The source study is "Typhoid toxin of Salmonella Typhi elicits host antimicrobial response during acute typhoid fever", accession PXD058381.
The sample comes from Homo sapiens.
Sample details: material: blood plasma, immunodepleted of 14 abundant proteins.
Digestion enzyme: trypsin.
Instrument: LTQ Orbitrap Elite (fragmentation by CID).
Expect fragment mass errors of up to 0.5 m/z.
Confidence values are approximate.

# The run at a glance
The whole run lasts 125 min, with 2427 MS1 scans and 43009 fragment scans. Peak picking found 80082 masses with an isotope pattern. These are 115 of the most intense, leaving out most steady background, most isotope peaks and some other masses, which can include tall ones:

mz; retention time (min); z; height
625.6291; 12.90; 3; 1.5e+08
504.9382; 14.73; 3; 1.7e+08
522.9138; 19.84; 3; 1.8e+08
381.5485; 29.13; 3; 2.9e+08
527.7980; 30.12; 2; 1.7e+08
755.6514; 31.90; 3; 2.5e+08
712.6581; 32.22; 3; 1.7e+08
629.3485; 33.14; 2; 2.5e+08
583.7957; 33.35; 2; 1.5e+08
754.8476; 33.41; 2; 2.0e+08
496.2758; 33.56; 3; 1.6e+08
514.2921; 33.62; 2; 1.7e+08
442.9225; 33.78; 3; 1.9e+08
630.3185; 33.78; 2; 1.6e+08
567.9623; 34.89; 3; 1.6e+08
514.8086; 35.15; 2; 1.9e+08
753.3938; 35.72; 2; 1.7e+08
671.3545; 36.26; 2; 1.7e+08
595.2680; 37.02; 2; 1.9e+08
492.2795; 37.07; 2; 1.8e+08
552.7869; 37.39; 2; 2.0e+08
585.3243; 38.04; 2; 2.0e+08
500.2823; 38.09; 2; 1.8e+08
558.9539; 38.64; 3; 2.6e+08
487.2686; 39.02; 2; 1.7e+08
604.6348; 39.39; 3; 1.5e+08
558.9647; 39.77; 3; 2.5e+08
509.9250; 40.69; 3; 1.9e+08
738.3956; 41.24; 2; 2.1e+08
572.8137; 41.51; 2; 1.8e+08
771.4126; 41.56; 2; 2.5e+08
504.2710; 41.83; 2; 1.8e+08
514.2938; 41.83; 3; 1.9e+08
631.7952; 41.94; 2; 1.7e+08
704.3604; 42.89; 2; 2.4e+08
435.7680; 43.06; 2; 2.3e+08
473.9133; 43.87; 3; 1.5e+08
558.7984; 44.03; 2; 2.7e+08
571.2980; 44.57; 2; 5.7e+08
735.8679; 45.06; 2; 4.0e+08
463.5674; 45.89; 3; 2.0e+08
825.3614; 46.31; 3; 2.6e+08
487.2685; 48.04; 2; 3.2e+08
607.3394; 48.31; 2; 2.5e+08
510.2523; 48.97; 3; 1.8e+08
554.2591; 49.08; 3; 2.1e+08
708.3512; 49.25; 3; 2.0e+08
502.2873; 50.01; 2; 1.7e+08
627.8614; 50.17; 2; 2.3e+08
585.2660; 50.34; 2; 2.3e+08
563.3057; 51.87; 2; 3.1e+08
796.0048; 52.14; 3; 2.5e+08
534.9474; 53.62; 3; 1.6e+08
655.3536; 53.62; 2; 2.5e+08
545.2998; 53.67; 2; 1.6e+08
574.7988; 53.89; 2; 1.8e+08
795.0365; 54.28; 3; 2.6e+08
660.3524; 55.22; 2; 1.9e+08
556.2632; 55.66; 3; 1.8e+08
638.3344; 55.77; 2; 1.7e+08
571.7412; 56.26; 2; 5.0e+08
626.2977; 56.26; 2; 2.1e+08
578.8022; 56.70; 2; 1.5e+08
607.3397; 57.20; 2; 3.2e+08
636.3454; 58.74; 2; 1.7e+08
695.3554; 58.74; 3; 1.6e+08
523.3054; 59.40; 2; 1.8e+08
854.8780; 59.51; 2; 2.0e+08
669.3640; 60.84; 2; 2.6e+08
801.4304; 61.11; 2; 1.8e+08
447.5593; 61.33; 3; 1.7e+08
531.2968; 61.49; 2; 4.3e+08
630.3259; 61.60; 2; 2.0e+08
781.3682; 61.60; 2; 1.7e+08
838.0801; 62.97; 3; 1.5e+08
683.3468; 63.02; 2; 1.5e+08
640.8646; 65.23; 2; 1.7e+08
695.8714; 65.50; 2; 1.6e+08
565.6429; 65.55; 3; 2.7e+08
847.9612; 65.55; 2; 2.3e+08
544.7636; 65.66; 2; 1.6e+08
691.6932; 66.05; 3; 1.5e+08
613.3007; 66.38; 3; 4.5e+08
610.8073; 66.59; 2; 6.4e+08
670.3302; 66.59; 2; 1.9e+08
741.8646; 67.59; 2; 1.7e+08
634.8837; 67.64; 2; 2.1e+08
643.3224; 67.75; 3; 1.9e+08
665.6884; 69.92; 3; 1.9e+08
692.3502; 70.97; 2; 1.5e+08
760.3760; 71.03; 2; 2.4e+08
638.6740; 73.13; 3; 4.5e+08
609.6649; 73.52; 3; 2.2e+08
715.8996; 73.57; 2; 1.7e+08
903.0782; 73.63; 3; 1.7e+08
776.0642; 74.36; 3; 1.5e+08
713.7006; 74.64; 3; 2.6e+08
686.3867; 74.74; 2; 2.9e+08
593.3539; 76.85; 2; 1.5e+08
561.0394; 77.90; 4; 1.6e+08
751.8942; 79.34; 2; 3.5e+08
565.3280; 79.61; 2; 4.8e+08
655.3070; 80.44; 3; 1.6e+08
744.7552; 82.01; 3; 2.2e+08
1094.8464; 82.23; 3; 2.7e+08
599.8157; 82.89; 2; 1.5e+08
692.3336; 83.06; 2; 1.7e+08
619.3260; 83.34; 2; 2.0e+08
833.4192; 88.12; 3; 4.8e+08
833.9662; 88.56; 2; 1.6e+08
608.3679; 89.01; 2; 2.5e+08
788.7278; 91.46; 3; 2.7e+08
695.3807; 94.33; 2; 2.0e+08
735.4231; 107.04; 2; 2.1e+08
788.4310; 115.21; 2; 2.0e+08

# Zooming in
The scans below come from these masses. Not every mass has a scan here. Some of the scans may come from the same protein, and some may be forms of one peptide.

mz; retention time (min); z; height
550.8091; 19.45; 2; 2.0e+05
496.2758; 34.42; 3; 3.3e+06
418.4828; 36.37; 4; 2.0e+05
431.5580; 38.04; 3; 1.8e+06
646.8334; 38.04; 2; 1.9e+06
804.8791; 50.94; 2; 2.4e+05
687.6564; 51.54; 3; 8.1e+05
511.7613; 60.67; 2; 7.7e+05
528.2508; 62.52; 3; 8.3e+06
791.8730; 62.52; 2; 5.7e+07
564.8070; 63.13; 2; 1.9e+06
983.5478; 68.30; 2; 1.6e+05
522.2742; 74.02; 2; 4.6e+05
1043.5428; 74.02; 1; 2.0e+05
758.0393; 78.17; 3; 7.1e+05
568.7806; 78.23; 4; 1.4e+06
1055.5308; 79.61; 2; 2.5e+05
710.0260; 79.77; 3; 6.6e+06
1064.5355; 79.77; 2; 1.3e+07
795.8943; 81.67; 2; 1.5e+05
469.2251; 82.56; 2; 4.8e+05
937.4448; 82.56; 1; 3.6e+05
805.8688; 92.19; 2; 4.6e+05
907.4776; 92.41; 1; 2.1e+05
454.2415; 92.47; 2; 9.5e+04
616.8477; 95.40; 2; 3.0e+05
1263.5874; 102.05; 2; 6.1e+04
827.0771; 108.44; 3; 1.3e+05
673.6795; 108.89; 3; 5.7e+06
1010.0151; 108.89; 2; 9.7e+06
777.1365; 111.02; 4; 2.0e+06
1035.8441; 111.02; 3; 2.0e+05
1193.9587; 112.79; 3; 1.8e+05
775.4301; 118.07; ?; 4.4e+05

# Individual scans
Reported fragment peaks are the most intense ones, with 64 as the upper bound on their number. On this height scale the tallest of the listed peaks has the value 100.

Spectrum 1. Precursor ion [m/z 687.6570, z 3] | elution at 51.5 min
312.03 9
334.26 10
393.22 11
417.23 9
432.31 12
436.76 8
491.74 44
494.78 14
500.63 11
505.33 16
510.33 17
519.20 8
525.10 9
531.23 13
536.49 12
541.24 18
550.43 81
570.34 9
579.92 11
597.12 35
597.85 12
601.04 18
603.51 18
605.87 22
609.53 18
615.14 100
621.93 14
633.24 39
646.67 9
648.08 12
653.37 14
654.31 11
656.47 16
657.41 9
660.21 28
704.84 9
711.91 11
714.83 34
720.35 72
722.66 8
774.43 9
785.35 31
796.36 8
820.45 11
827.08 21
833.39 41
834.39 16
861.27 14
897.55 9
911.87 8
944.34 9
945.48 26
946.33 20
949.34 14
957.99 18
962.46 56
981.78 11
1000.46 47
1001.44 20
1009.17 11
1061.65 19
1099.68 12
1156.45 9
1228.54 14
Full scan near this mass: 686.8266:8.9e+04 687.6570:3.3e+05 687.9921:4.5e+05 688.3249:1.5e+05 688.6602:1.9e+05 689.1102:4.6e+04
Candidate: [Formyl]-IHSGSFQSQVELSNDQEK, probability 0.55 or IHS[Formyl]GSFQSQVELSNDQEK, probability 0.15 or IHSGS[Formyl]FQSQVELSNDQEK, probability 0.15 or none of these, probability 0.15
Ion assignments (top candidate): 615.14 -> b11^2; 550.43 -> b10^2; 720.35 -> y6; 962.46 -> y8; 1000.46 -> b9; 491.74 -> b9-18^2; 833.39 -> y7; 633.24 -> y5; 714.83 -> b13^2; 785.35 -> b7; 605.87 -> b11-18^2; 1001.44 -> b9+i; 1061.65 -> y9; 957.99 -> b17^2; 510.33 -> b5; 834.39 -> y7+i; 1228.54 -> b11; 531.23 -> y9^2; 1099.68 -> b10; 393.22 -> b7^2; 417.23 -> y7^2; 519.20 -> y4; 436.76 -> b8^2

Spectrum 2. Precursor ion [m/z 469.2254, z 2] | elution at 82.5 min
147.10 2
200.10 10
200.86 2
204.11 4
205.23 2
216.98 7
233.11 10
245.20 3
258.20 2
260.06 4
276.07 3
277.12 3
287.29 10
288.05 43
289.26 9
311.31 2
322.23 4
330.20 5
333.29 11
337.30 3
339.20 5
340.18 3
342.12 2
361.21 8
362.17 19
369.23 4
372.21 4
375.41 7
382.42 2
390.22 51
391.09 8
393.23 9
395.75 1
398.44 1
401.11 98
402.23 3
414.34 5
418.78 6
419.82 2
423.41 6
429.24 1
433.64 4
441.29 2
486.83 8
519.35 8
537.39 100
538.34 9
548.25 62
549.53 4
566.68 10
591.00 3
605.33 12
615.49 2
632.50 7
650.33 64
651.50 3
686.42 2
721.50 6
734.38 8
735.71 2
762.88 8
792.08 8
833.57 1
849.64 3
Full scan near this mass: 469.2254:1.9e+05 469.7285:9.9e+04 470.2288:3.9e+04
Candidate: [Formyl]-GMALFGEGK, probability 0.90
Ion assignments: 537.39 -> y5; 401.11 -> b4; 650.33 -> y6; 548.25 -> b5; 390.22 -> y4; 288.05 -> b3; 605.33 -> b6; 333.29 -> y3; 538.34 -> y5+i; 519.35 -> y5-18; 734.38 -> b7; 391.09 -> y4+i; 216.98 -> b2; 632.50 -> y6-18; 721.50 -> y7; 204.11 -> y2; 372.21 -> y4-18; 651.50 -> y6+i; 402.23 -> b4+i; 147.10 -> y1

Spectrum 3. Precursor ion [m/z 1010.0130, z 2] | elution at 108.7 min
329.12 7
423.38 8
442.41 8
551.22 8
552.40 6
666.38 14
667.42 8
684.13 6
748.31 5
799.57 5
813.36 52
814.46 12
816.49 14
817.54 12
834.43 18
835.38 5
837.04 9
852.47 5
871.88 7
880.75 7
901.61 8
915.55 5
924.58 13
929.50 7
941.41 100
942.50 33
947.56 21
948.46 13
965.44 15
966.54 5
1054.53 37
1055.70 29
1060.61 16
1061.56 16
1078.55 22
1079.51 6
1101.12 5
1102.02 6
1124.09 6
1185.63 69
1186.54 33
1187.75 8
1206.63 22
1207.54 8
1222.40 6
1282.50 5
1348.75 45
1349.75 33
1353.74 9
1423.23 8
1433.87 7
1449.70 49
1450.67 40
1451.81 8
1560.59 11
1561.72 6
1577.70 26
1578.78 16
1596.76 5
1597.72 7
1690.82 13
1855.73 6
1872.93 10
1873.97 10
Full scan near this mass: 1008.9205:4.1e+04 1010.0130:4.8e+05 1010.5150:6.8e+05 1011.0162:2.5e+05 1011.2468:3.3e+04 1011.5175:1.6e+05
Candidate: LSQLQTYMIQFDQYIK, probability 0.99
Ion assignments: 941.41 -> y7; 1185.63 -> y9; 813.36 -> y6; 1449.70 -> y11; 1348.75 -> y10; 1450.67 -> y11+i; 1054.53 -> y8; 942.50 -> y7+i; 1186.54 -> y9+i; 1349.75 -> y10+i; 1055.70 -> y8+i; 1577.70 -> y12; 1206.63 -> b10; 1078.55 -> b9; 947.56 -> b8-18; 834.43 -> b7; 1060.61 -> b9-18; 965.44 -> b8; 816.49 -> b7-18; 666.38 -> y5; 1690.82 -> y13; 814.46 -> y6+i; 1873.97 -> b15+i; 1872.93 -> b15; 1353.74 -> b11; 837.04 -> y13-18^2; 423.38 -> y3; 551.22 -> y4; 442.41 -> b4; 1207.54 -> b10+i; 329.12 -> b3; 1079.51 -> b9+i; 1596.76 -> b13; 835.38 -> b7+i; 966.54 -> b8+i

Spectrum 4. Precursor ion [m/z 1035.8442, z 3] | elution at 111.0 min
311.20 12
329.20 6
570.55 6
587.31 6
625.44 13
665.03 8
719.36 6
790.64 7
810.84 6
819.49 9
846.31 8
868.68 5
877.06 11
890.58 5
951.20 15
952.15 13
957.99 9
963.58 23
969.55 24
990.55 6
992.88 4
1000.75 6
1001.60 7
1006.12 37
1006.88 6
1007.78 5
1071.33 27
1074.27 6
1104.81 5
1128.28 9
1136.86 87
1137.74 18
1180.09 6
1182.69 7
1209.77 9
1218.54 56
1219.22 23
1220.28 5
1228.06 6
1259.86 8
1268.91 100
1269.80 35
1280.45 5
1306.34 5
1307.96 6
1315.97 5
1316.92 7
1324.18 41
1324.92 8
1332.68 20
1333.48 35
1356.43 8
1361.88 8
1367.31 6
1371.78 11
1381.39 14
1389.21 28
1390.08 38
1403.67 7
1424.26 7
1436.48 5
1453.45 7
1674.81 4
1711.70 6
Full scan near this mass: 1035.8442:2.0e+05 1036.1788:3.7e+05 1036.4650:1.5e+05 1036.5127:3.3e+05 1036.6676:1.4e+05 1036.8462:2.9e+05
Candidate: LSQLQTYMIQFDQYIKDSYDLHDLK, probability 0.99
Ion assignments: 1268.91 -> y20^2; 1136.86 -> y18^2; 1218.54 -> y19^2; 1389.21 -> y22^2; 1071.33 -> y17^2; 969.55 -> y23^3; 1332.68 -> y21^2; 625.44 -> y5; 311.20 -> b3-18; 877.06 -> y14^2; 819.49 -> y13^2; 1259.86 -> y20-18^2; 846.31 -> y20^3; 1453.45 -> y23^2; 570.55 -> b5; 329.20 -> b3; 990.55 -> y8

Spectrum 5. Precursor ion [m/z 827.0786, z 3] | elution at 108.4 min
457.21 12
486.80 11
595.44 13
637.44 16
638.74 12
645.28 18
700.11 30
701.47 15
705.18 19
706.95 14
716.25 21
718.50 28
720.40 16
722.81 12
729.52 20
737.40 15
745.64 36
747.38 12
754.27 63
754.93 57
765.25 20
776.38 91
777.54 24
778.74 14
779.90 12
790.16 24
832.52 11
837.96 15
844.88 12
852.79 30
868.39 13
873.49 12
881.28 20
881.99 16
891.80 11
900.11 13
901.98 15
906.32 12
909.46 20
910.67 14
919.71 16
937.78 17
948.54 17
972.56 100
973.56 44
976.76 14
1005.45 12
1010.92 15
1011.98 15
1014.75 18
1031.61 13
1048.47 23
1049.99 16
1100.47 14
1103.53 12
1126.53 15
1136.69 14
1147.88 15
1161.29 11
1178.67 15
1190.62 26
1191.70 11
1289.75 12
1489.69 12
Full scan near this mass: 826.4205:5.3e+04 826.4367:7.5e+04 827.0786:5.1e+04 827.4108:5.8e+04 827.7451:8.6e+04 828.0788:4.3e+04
Candidate: TIDQM[Oxidation]LNSELQW[Dioxidation]PVPDIYLR, probability 0.90
Ion assignments: 972.56 -> y8; 776.38 -> y6; 754.27 -> b12^2; 973.56 -> y8+i; 745.64 -> b12-18^2; 1190.62 -> y9; 777.54 -> y6+i; 1048.47 -> b9; 645.28 -> b11^2; 1289.75 -> b11; 1489.69 -> b12-18; 832.52 -> b7; 1191.70 -> y9+i; 486.80 -> y8^2

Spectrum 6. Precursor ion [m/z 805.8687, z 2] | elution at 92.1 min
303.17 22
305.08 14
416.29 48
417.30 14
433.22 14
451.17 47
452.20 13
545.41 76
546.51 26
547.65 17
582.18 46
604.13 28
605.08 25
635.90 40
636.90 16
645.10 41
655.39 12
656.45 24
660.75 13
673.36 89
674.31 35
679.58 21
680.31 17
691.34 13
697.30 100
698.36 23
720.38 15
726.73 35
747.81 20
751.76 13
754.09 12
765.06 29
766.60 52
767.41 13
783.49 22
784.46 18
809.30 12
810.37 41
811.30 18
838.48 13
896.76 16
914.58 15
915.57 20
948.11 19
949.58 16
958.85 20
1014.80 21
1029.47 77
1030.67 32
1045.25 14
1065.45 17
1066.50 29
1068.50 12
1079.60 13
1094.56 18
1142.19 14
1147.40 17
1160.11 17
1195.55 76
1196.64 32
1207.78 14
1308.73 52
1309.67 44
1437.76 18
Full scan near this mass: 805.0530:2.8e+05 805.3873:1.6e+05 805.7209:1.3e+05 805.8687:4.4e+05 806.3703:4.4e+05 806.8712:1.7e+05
Candidate: [Formyl]-MYQMDIQQELQR, probability 0.90
Ion assignments: 697.30 -> b5; 673.36 -> y5; 1029.47 -> y8; 545.41 -> y4; 1195.55 -> b9; 1308.73 -> b10; 416.29 -> y3; 451.17 -> b3; 582.18 -> b4; 1309.67 -> b10+i; 645.10 -> y10^2; 810.37 -> b6; 726.73 -> y11^2; 674.31 -> y5+i; 1196.64 -> b9+i; 1066.50 -> b8; 546.51 -> y4+i; 656.45 -> y5-17; 698.36 -> b5+i; 303.17 -> y2; 783.49 -> y6-18; 811.30 -> b6+i; 680.31 -> b5-17; 914.58 -> y7; 305.08 -> b2-18; 433.22 -> b3-18; 417.30 -> y3+i; 452.20 -> b3+i; 655.39 -> y5-18

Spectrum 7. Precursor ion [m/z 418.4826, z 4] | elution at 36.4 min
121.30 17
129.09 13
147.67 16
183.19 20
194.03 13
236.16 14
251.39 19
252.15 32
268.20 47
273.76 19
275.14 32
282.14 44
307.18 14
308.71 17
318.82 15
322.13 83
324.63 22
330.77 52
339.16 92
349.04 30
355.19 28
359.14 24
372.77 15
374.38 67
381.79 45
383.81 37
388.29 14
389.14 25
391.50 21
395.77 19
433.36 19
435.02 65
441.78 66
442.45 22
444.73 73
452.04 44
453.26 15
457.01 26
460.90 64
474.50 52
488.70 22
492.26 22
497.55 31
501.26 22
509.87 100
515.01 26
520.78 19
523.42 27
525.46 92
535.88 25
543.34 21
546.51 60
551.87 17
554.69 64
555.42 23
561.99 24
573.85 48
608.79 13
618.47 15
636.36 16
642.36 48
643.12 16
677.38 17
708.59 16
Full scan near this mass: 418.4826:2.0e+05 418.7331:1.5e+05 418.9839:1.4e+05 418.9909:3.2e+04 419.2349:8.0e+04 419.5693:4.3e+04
Candidate: [Formyl]-RHIQNIDIQHLAGK, probability 0.80 or none of these, probability 0.20
Ion assignments: 509.87 -> b8^2; 339.16 -> b5^2; 525.46 -> y5; 322.13 -> b2; 554.69 -> y10^2; 642.36 -> b10^2; 573.85 -> b9^2; 282.14 -> b4^2; 383.81 -> y7^2; 275.14 -> y3; 395.77 -> b6^2; 677.38 -> b5; 636.36 -> y6-17; 388.29 -> y4

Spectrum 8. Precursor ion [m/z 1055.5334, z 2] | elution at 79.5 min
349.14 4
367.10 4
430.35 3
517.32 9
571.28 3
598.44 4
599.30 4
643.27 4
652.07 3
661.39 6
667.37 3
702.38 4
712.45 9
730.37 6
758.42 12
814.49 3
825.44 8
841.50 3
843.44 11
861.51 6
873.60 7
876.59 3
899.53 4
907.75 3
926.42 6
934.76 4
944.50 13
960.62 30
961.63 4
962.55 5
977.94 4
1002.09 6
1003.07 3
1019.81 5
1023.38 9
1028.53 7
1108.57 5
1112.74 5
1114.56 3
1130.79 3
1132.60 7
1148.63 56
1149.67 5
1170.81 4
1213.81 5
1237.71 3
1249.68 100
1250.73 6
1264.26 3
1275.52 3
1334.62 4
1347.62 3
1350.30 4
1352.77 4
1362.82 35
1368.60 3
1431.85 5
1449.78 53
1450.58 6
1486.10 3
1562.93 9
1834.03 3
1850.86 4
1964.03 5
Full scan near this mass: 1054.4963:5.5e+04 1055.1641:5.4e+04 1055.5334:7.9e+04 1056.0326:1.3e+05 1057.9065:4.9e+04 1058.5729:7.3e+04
Candidate: YED[Dehydrated]GTLSLTSTSDLQSGIIK, probability 0.50 or YEDGT[Dehydrated]LSLTSTSDLQSGIIK, probability 0.30 or YE[Dehydrated]DGTLSLTSTSDLQSGIIK, probability 0.10
Ion assignments (top candidate): 1249.68 -> y12; 1148.63 -> y11; 1449.78 -> y14; 1362.82 -> y13; 960.62 -> y9; 944.50 -> b9-18; 758.42 -> y7; 843.44 -> b8-18; 517.32 -> y5; 1562.93 -> y15; 873.60 -> y8; 1132.60 -> b11-18; 1250.73 -> y12+i; 661.39 -> b6; 730.37 -> b7-18; 861.51 -> b8; 1431.85 -> y14-18; 962.55 -> b9; 1964.03 -> b19; 1149.67 -> y11+i; 961.63 -> y9+i; 643.27 -> b6-18; 1334.62 -> b13-18; 1850.86 -> b18; 1352.77 -> b13; 1130.79 -> y11-18; 1834.03 -> b18-17; 430.35 -> y4; 1237.71 -> b12

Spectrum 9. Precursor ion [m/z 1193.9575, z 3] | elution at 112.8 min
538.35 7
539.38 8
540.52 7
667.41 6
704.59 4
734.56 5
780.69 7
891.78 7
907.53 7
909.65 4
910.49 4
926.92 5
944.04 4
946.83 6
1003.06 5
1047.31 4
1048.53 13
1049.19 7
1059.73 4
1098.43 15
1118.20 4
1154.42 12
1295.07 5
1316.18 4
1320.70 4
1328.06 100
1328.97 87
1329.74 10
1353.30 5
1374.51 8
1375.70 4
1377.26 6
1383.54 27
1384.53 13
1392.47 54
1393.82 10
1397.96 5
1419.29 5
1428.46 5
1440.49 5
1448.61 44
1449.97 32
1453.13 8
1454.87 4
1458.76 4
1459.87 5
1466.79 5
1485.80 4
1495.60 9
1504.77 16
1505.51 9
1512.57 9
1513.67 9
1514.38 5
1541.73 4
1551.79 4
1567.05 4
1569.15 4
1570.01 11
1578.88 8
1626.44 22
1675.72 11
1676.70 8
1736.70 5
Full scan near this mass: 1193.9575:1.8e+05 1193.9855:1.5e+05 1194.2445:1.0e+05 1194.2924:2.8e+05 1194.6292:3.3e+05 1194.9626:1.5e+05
Candidate: QTVNLQLQPYSLVTTLNSDLKYNALDLTNN[Deamidated]GK, probability 0.40 or QTVNLQLQPYSLVTTLN[Deamidated]SDLKYNALDLTNNGK, probability 0.30 or QTVNLQLQPYSLVTTLNSDLKYNALDLTN[Deamidated]NGK, probability 0.10 or QTVNLQLQPYSLVTTLNSDLKYN[Deamidated]ALDLTNNGK, probability 0.05 or none of these, probability 0.15
Ion assignments (top candidate): 1328.06 -> y24^2; 1392.47 -> y25^2; 1448.61 -> y26^2; 1383.54 -> y25-18^2 or y25-17^2; 1626.44 -> y29^2; 1098.43 -> y20^2; 1048.53 -> y19^2; 1154.42 -> y21^2; 1675.72 -> y30^2; 1512.57 -> y27^2; 539.38 -> b5-17; 538.35 -> b5-18; 907.53 -> b8-18; 1466.79 -> b13-18; 1353.30 -> b24^2

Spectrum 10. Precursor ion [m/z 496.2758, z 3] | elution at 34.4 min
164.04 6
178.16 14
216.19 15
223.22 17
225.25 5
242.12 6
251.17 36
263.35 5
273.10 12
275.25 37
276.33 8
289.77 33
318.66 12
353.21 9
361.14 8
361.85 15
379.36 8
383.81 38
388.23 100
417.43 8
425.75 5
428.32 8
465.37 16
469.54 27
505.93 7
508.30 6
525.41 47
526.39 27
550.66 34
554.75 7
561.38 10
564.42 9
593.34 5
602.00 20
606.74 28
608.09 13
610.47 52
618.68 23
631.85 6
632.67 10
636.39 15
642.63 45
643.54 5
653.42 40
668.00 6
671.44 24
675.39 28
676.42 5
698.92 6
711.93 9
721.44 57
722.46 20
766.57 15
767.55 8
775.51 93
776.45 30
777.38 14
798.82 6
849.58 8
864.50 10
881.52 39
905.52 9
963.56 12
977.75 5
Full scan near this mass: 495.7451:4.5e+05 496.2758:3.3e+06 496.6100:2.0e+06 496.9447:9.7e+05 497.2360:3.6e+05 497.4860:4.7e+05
Candidate: HIQNIDIQHLAGK, probability 0.99
Ion assignments: 388.23 -> y4; 721.44 -> b6; 525.41 -> y5; 642.63 -> b11^2; 653.42 -> y6; 881.52 -> y8; 383.81 -> y7^2; 275.25 -> y3; 251.17 -> b2; 550.66 -> b9^2; 675.39 -> y12^2; 722.46 -> b6+i; 223.22 -> a2; 465.37 -> a4; 766.57 -> y7; 636.39 -> y6-17; 864.50 -> y8-17; 767.55 -> y7+i; 379.36 -> b3; 554.75 -> y10^2; 508.30 -> y5-17; 263.35 -> y5^2

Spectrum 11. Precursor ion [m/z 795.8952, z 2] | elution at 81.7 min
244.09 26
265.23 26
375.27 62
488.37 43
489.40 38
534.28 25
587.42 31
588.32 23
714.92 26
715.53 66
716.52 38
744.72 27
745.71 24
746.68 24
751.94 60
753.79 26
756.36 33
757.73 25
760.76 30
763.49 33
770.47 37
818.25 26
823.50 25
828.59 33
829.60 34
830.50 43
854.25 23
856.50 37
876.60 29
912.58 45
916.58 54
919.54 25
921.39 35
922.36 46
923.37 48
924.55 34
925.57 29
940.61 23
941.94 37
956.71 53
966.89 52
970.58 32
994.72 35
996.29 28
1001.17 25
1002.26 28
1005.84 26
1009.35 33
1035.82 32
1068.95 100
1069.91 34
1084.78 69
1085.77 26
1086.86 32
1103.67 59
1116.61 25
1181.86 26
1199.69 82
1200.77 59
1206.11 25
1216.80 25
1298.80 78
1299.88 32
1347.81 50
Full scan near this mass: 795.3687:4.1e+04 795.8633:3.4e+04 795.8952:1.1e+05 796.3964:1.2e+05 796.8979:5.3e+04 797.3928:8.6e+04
Candidate: YEVDQQIQVLMD[Dehydrated]K, probability 0.90
Ion assignments: 1199.69 -> y10; 1298.80 -> y11; 1084.78 -> y9; 715.53 -> y6; 375.27 -> y3; 1103.67 -> b9; 1200.77 -> y10+i; 956.71 -> y8; 1347.81 -> b11; 488.37 -> y4; 716.52 -> y6+i; 763.49 -> b6; 828.59 -> y7; 1299.88 -> y11+i; 587.42 -> y5; 876.60 -> b7; 265.23 -> a2; 1085.77 -> y9+i; 1216.80 -> b10

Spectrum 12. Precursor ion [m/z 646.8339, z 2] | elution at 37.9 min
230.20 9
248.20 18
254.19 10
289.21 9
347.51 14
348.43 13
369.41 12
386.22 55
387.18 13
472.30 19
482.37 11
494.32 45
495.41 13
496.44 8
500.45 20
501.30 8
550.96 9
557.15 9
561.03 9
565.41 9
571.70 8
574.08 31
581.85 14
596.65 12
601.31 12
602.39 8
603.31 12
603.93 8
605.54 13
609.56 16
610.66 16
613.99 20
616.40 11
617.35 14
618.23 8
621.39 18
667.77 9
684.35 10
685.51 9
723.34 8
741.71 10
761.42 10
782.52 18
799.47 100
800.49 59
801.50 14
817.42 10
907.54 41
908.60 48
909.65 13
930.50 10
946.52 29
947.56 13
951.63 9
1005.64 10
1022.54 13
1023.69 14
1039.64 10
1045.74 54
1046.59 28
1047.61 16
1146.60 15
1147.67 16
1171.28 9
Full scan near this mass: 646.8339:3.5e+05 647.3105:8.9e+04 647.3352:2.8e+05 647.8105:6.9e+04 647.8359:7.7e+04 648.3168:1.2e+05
Candidate: NRN[Deamidated]NALDFVTK, probability 0.90 or NRNN[Deamidated]ALDFVTK, probability 0.10
Ion assignments (top candidate): 799.47 -> b7; 800.49 -> b7+i; 386.22 -> b3; 1045.74 -> b9; 494.32 -> y4; 907.54 -> y8; 574.08 -> b10^2; 946.52 -> b8; 1046.59 -> b9+i; 500.45 -> b4; 472.30 -> a4; 248.20 -> y2; 782.52 -> b7-17; 1146.60 -> b10; 947.56 -> b8+i; 1022.54 -> y9; 495.41 -> y4+i; 387.18 -> b3+i; 482.37 -> b4-18; 684.35 -> b6; 254.19 -> b2-17; 230.20 -> y2-18; 501.30 -> b4+i

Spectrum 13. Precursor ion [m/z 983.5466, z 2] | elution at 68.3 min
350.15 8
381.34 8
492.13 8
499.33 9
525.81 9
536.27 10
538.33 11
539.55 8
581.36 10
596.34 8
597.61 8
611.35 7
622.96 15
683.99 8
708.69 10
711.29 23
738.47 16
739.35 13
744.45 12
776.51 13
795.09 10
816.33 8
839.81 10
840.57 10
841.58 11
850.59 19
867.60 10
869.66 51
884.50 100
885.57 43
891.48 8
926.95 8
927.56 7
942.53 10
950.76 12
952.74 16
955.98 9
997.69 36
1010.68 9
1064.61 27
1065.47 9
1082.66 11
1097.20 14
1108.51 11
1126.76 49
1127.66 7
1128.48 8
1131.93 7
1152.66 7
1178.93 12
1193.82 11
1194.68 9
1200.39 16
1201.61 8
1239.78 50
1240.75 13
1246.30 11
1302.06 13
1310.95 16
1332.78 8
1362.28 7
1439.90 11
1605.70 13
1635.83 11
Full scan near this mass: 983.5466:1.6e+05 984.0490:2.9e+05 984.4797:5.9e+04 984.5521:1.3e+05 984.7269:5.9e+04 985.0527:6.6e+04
Candidate: LN[Deamidated]GEIQALELPQKAEALK, probability 0.75 or LNGEIQ[Deamidated]ALELPQKAEALK, probability 0.25
Ion assignments (top candidate): 884.50 -> y8; 869.66 -> y16^2; 1239.78 -> y11; 1126.76 -> y10; 885.57 -> y8+i; 997.69 -> y9; 1064.61 -> b10-18; 1310.95 -> y12; 1240.75 -> y11+i; 776.51 -> y14^2; 1635.83 -> b15; 1082.66 -> b10; 867.60 -> y8-17; 1065.47 -> b10-18+i; 499.33 -> y9^2; 926.95 -> y17^2; 611.35 -> y11-18^2; 1127.66 -> y10+i

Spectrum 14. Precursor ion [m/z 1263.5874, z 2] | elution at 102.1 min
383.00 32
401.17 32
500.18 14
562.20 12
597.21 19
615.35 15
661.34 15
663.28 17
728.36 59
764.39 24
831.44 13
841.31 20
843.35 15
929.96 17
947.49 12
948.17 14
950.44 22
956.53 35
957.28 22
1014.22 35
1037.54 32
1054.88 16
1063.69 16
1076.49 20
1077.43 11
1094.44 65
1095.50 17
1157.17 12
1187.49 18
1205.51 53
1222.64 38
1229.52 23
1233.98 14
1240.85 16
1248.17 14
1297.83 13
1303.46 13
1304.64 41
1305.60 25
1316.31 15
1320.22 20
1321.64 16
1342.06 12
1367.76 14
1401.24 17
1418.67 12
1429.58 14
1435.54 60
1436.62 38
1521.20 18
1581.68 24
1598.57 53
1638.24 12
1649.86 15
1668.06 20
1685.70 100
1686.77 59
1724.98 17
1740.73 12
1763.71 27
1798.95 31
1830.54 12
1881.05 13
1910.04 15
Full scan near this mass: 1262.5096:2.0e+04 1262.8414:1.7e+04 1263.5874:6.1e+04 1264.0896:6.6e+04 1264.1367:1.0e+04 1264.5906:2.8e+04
Candidate: [Formyl]-ADSVVDLLSYNVQGSGETTYDHK, probability 0.90
Ion assignments: 1685.70 -> y15; 1094.44 -> y10; 1435.54 -> y13; 728.36 -> b7; 1686.77 -> y15+i; 1598.57 -> y14; 1205.51 -> b11; 1304.64 -> b12; 1436.62 -> y13+i; 1222.64 -> y11; 956.53 -> y17^2; 1014.22 -> y18^2; 401.17 -> b4; 1037.54 -> y9; 1798.95 -> y16; 1305.60 -> b12+i; 764.39 -> y6; 1581.68 -> y14-17; 950.44 -> y8; 841.31 -> b8; 1076.49 -> y10-18; 597.21 -> b6-18; 1187.49 -> b11-18; 1095.50 -> y10+i; 663.28 -> y5; 1321.64 -> y12; 1063.69 -> y19^2; 843.35 -> y15^2; 615.35 -> b6; 661.34 -> y12^2; 500.18 -> b5; 947.49 -> y17-18^2; 1418.67 -> y13-17; 562.20 -> y4

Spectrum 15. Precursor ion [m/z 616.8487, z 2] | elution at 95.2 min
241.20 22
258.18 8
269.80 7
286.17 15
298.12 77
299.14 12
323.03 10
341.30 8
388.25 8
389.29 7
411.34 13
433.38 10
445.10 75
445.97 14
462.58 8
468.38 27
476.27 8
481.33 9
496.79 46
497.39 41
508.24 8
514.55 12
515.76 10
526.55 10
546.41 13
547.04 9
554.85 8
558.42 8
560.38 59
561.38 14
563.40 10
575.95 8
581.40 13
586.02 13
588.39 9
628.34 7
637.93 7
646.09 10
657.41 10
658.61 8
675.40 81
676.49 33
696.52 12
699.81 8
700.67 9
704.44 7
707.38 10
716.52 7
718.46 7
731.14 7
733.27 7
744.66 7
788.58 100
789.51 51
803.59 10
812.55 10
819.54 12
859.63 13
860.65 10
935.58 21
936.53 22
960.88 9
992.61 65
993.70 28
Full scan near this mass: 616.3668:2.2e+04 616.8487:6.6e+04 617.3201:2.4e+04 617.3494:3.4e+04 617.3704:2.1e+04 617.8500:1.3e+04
Candidate: [Formyl]-LVGFIDDAVKK, probability 0.85 or none of these, probability 0.15
Ion assignments: 788.58 -> y7; 675.40 -> y6; 298.12 -> b3; 445.10 -> b4 or y4; 992.61 -> y9; 560.38 -> y5; 789.51 -> y7+i; 496.79 -> y9^2; 676.49 -> y6+i; 993.70 -> y9+i; 468.38 -> y8^2; 241.20 -> b2; 935.58 -> y8; 561.38 -> y5+i; 546.41 -> y10^2; 859.63 -> b8; 657.41 -> y6-18; 258.18 -> y2-17; 558.42 -> b5

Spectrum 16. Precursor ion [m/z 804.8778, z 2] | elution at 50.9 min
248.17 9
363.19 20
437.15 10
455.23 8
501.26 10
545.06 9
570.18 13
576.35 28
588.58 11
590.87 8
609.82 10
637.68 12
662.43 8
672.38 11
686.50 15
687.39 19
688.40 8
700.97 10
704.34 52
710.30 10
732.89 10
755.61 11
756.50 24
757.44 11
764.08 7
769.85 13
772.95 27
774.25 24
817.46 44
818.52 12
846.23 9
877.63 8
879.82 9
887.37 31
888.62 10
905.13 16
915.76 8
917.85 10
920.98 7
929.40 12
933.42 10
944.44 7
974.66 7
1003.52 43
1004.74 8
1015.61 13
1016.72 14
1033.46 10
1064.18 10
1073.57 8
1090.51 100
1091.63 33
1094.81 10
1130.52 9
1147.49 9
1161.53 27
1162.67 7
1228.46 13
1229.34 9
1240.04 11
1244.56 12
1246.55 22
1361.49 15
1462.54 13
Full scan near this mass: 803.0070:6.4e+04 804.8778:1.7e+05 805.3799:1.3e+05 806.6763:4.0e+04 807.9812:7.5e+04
Candidate: SGSS[Formyl]TASWIQNVDTK, probability 0.25 or SGS[Formyl]STASWIQNVDTK, probability 0.25 or [Formyl]-SGSSTASWIQNVDTK, probability 0.20 or SGSST[Formyl]ASWIQNVDTK, probability 0.10 or none of these, probability 0.20
Ion assignments (top candidate): 1090.51 -> y9; 704.34 -> y6; 817.46 -> y7; 1003.52 -> y8; 1091.63 -> y9+i; 887.37 -> b9-18; 576.35 -> y5; 1161.53 -> y10; 774.25 -> b8-18; 1246.55 -> b12; 363.19 -> y3; 687.39 -> y6-17; 1361.49 -> b13; 1462.54 -> b14; 1228.46 -> b12-18; 1244.56 -> y11-18; 818.52 -> y7+i; 501.26 -> b6-18; 732.89 -> y13^2; 1033.46 -> b10; 1147.49 -> b11; 1130.52 -> b11-17; 1229.34 -> b12-18+i; 248.17 -> y2; 1073.57 -> y9-17; 688.40 -> y6-17+i; 1162.67 -> y10+i

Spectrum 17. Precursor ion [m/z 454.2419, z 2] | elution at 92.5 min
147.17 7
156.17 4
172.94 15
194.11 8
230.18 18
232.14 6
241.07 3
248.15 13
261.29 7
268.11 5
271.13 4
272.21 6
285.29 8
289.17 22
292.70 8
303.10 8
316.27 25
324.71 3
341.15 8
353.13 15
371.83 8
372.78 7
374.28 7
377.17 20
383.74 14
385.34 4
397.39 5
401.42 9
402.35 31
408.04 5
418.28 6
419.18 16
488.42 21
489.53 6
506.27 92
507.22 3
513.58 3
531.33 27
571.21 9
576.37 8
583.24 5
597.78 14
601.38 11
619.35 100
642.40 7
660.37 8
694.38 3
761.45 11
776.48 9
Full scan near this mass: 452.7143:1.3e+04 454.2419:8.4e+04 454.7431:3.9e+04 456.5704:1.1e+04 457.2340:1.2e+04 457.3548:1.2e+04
Candidate: [Formyl]-LFLEETK, probability 0.85 or none of these, probability 0.15
Ion assignments: 619.35 -> y5; 506.27 -> y4; 402.35 -> b3; 531.33 -> b4; 289.17 -> b2; 377.17 -> y3; 230.18 -> y2-18; 383.74 -> y6^2; 248.15 -> y2; 761.45 -> b6; 601.38 -> y5-18; 660.37 -> b5; 147.17 -> y1; 642.40 -> b5-18; 374.28 -> a3; 261.29 -> a2; 271.13 -> b2-18; 507.22 -> y4+i

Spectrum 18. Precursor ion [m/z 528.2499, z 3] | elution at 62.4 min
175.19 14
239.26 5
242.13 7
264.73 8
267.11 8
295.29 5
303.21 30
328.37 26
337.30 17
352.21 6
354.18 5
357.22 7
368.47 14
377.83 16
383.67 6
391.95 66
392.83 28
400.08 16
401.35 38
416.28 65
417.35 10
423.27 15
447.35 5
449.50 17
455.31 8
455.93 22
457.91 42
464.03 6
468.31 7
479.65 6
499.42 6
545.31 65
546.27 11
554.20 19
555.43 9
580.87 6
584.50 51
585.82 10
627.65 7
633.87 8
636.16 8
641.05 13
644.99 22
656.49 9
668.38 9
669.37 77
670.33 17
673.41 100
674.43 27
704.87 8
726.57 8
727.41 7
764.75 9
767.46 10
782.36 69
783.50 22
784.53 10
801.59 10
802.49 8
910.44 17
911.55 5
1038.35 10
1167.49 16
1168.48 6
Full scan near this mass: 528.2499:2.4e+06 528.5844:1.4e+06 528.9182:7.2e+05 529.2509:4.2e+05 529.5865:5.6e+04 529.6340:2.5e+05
Against scan 6, the neutral mass is about 27.99 Da lighter. The peaks in common include that scan's y2, y3, y4, y5, y10^2 and y11^2. Shifted by that mass: that scan's b3 to 423.27, b4 to 554.20, b5 to 669.37, b6 to 782.36, b8 to 1038.35.
Candidate: MYQMDIQQELQR, probability 0.99
Ion assignments: 673.41 -> y5; 669.37 -> b5; 782.36 -> b6; 391.95 -> b6^2; 416.28 -> y3; 545.31 -> y4; 584.50 -> b9^2; 457.91 -> y7^2; 401.35 -> y6^2; 303.21 -> y2; 674.43 -> y5+i; 783.50 -> b6+i; 455.93 -> b7^2; 644.99 -> y10^2; 554.20 -> b4; 910.44 -> b7; 670.33 -> b5+i; 337.30 -> y5^2; 1167.49 -> b9; 423.27 -> b3; 175.19 -> y1; 641.05 -> b10^2; 546.27 -> y4+i; 1038.35 -> b8; 801.59 -> y6; 417.35 -> y3+i; 726.57 -> y11^2; 704.87 -> b11^2; 267.11 -> a2; 1168.48 -> b9+i; 580.87 -> y9^2; 295.29 -> b2; 911.55 -> b7+i

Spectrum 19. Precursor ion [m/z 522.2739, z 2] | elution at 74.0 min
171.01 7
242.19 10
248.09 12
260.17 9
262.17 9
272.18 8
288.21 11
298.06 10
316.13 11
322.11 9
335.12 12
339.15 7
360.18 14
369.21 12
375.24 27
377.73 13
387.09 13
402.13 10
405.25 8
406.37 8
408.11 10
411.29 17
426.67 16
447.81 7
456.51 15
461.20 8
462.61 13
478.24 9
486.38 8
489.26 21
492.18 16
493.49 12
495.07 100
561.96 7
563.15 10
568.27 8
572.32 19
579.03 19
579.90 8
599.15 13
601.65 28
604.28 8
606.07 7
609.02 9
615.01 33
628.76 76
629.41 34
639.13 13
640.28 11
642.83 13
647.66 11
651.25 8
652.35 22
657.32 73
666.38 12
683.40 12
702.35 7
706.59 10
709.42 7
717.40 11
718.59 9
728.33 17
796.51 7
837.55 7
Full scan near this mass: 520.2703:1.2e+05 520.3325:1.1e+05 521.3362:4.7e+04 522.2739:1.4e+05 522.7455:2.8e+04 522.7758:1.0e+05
Candidate: [Formyl]-VSTAFVYTK, probability 0.85 or none of these, probability 0.15
Ion assignments: 657.32 -> y5; 411.29 -> y3; 728.33 -> y6; 387.09 -> b4; 369.21 -> b4-18; 248.09 -> y2; 288.21 -> a3; 316.13 -> b3; 298.06 -> b3-18; 796.51 -> b7

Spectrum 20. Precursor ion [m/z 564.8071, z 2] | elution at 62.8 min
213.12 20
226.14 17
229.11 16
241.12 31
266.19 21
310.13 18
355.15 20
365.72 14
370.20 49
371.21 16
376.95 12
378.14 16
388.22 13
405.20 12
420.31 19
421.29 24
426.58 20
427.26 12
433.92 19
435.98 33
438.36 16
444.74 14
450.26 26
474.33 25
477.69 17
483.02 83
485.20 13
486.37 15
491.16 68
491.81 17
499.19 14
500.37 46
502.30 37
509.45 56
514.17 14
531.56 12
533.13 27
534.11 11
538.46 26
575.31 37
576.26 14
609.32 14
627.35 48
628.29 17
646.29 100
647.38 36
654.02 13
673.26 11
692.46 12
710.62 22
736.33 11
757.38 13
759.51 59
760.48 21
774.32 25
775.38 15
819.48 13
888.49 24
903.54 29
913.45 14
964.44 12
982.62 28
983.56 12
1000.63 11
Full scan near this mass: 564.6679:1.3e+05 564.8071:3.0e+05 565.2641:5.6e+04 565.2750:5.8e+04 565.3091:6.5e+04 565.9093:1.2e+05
Candidate: [Formyl]-LVELAHQYK, probability 0.90
Ion assignments: 646.29 -> y5; 759.51 -> y6; 370.20 -> b3; 575.31 -> y4; 647.38 -> y5+i; 241.12 -> b2; 982.62 -> b8; 888.49 -> y7; 760.48 -> y6+i; 213.12 -> a2; 310.13 -> y2; 438.36 -> y3; 371.21 -> b3+i; 444.74 -> y7^2; 576.26 -> y4+i; 819.48 -> b7; 964.44 -> b8-18; 983.56 -> b8+i

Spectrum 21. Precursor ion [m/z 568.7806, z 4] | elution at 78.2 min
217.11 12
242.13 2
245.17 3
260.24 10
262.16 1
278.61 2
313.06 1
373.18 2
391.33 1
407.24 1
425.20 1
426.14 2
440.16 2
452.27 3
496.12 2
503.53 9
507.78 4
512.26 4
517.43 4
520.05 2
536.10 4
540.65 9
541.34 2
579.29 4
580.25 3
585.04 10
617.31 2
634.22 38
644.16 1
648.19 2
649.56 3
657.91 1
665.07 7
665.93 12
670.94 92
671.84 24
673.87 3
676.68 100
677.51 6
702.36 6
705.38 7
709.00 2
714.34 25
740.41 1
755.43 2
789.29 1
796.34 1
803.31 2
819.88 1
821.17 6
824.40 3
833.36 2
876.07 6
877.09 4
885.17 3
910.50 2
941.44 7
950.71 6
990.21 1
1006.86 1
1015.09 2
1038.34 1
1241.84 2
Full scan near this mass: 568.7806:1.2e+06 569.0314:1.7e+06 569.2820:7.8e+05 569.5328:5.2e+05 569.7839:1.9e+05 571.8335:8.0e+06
Candidate: MIQFDQYIKDSYDLHDLK, probability 0.99
Ion assignments: 676.68 -> y16^3 or b11-18^2; 634.22 -> y15^3; 714.34 -> y17^3; 217.11 -> a2; 260.24 -> y2; 540.65 -> y13-18^3; 950.71 -> y15^2; 512.26 -> y4; 824.40 -> b13^2; 245.17 -> b2; 452.27 -> y7^2; 673.87 -> y11^2; 755.43 -> y12^2; 373.18 -> b3; 242.13 -> y2-18

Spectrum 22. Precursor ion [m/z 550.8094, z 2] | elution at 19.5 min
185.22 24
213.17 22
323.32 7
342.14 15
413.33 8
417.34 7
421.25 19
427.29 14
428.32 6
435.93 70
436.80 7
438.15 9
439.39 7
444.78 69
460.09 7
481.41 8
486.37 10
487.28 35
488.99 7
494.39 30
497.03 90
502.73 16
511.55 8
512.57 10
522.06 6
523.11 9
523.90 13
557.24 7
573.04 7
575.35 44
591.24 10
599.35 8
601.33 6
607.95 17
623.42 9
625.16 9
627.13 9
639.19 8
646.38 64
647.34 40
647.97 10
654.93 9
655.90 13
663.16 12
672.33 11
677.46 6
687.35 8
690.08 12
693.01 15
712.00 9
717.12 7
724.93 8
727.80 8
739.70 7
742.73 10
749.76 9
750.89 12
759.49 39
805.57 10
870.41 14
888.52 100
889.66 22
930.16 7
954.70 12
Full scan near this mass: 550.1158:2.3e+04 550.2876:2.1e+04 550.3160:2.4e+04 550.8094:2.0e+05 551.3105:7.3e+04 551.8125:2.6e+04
Compared with scan 20, the neutral mass is about 28.00 Da lighter. The peaks in common include that scan's y3, y4, y5, y6, y7 and y7^2. Shifted by that mass: that scan's b2 to 213.17, b3 to 342.14, b8 to 954.70.
Candidate: LVELAHQYK, probability 0.99
Ion assignments: 888.52 -> y7; 435.93 -> y7-18^2; 444.78 -> y7^2; 646.38 -> y5; 575.35 -> y4; 759.49 -> y6; 494.39 -> y8^2; 185.22 -> a2; 213.17 -> b2; 889.66 -> y7+i; 421.25 -> y3-17; 342.14 -> b3; 427.29 -> a4; 954.70 -> b8; 438.15 -> y3; 557.24 -> y4-18

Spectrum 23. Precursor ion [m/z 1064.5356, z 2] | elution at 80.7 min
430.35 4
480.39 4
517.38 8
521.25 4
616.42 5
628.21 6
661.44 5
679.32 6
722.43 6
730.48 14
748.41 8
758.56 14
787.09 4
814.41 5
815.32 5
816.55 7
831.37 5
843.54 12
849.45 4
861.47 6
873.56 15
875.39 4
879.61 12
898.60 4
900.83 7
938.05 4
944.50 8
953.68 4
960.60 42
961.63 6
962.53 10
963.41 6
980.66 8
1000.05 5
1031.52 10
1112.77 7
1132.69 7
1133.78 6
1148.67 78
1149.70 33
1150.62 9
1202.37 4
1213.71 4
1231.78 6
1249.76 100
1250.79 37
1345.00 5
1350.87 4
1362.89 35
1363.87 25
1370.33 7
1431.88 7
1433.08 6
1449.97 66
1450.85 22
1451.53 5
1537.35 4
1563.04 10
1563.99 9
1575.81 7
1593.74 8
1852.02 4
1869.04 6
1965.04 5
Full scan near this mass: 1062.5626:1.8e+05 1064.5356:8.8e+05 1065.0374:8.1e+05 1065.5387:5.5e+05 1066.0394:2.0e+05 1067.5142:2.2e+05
Candidate: YEDGTLSLTSTSDLQSGIIK, probability 0.99
Ion assignments: 1249.76 -> y12; 1148.67 -> y11; 1449.97 -> y14; 960.60 -> y9; 1250.79 -> y12+i; 1362.89 -> y13; 1149.70 -> y11+i; 1363.87 -> y13+i; 1450.85 -> y14+i; 873.56 -> y8; 758.56 -> y7; 879.61 -> b8; 1563.04 -> y15; 962.53 -> b9-18; 1563.99 -> y15+i; 748.41 -> b7-18; 1593.74 -> b15-18; 980.66 -> b9; 517.38 -> y5; 1431.88 -> y14-18; 963.41 -> b9-18+i; 1869.04 -> b18; 1231.78 -> y12-18; 679.32 -> b6; 961.63 -> y9+i; 861.47 -> b8-18; 616.42 -> y12-18^2; 661.44 -> b6-18; 430.35 -> y4; 1852.02 -> b18-17

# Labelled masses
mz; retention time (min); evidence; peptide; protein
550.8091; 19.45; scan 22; LVELAHQYK; APOB
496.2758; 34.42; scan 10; HIQNIDIQHLAGK; APOB
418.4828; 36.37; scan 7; [Formyl]-RHIQNIDIQHLAGK (uncertain); APOB, if the peptide is right
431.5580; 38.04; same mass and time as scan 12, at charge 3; NRN[Deamidated]NALDFVTK (site uncertain); APOB
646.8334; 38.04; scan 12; NRN[Deamidated]NALDFVTK (site uncertain); APOB
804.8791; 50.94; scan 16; SGSS[Formyl]TASWIQNVDTK (site uncertain); APOB
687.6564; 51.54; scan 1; [Formyl]-IHSGSFQSQVELSNDQEK (uncertain); APOB, if the peptide is right
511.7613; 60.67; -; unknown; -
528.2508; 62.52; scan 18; MYQMDIQQELQR; APOB
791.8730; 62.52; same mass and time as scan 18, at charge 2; MYQMDIQQELQR; APOB
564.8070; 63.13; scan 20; [Formyl]-LVELAHQYK; APOB
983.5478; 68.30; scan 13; LN[Deamidated]GEIQALELPQKAEALK (site uncertain); APOB
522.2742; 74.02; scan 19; [Formyl]-VSTAFVYTK; APOB
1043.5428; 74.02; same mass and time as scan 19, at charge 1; [Formyl]-VSTAFVYTK; APOB
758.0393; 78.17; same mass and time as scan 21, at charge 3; MIQFDQYIKDSYDLHDLK; APOB
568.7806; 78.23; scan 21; MIQFDQYIKDSYDLHDLK; APOB
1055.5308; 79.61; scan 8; YED[Dehydrated]GTLSLTSTSDLQSGIIK (site uncertain); APOB
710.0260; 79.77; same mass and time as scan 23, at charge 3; YEDGTLSLTSTSDLQSGIIK; APOB
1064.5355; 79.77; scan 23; YEDGTLSLTSTSDLQSGIIK; APOB
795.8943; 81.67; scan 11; YEVDQQIQVLMD[Dehydrated]K; APOB
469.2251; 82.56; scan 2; [Formyl]-GMALFGEGK; APOB
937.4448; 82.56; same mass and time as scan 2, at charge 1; [Formyl]-GMALFGEGK; APOB
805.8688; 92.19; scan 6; [Formyl]-MYQMDIQQELQR; APOB
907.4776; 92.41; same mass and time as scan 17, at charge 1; [Formyl]-LFLEETK; APOB
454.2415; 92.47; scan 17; [Formyl]-LFLEETK; APOB
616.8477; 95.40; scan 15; [Formyl]-LVGFIDDAVKK; APOB
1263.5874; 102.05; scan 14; [Formyl]-ADSVVDLLSYNVQGSGETTYDHK; APOB
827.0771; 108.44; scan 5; TIDQM[Oxidation]LNSELQW[Dioxidation]PVPDIYLR; APOB
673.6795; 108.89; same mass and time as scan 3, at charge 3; LSQLQTYMIQFDQYIK; APOB
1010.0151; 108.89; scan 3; LSQLQTYMIQFDQYIK; APOB
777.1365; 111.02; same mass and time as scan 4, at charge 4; LSQLQTYMIQFDQYIKDSYDLHDLK; APOB
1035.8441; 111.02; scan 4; LSQLQTYMIQFDQYIKDSYDLHDLK; APOB
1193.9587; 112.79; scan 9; QTVNLQLQPYSLVTTLNSDLKYNALDLTNN[Deamidated]GK (only a guess); APOB, if the peptide is right
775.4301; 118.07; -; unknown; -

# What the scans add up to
- Scans 2, 3, 4, 5, 6, 8, 10, 11, 12, 13, 14, 15, 16, 17, 18, 19, 20, 21, 22 and 23: 17 peptides of Apolipoprotein B-100 (APOB, P04114). These scans cover residues 1393-1415, 1537-1556, 2171-2195, 2241-2255, 2272-2284, 2348-2369, 2393-2403, 2450-2474, 2523-2534, 2675-2694, 3006-3014, 3211-3221 and 3704-3712 of its 4563 residues. Scans 1, 7 and 9 may belong here too.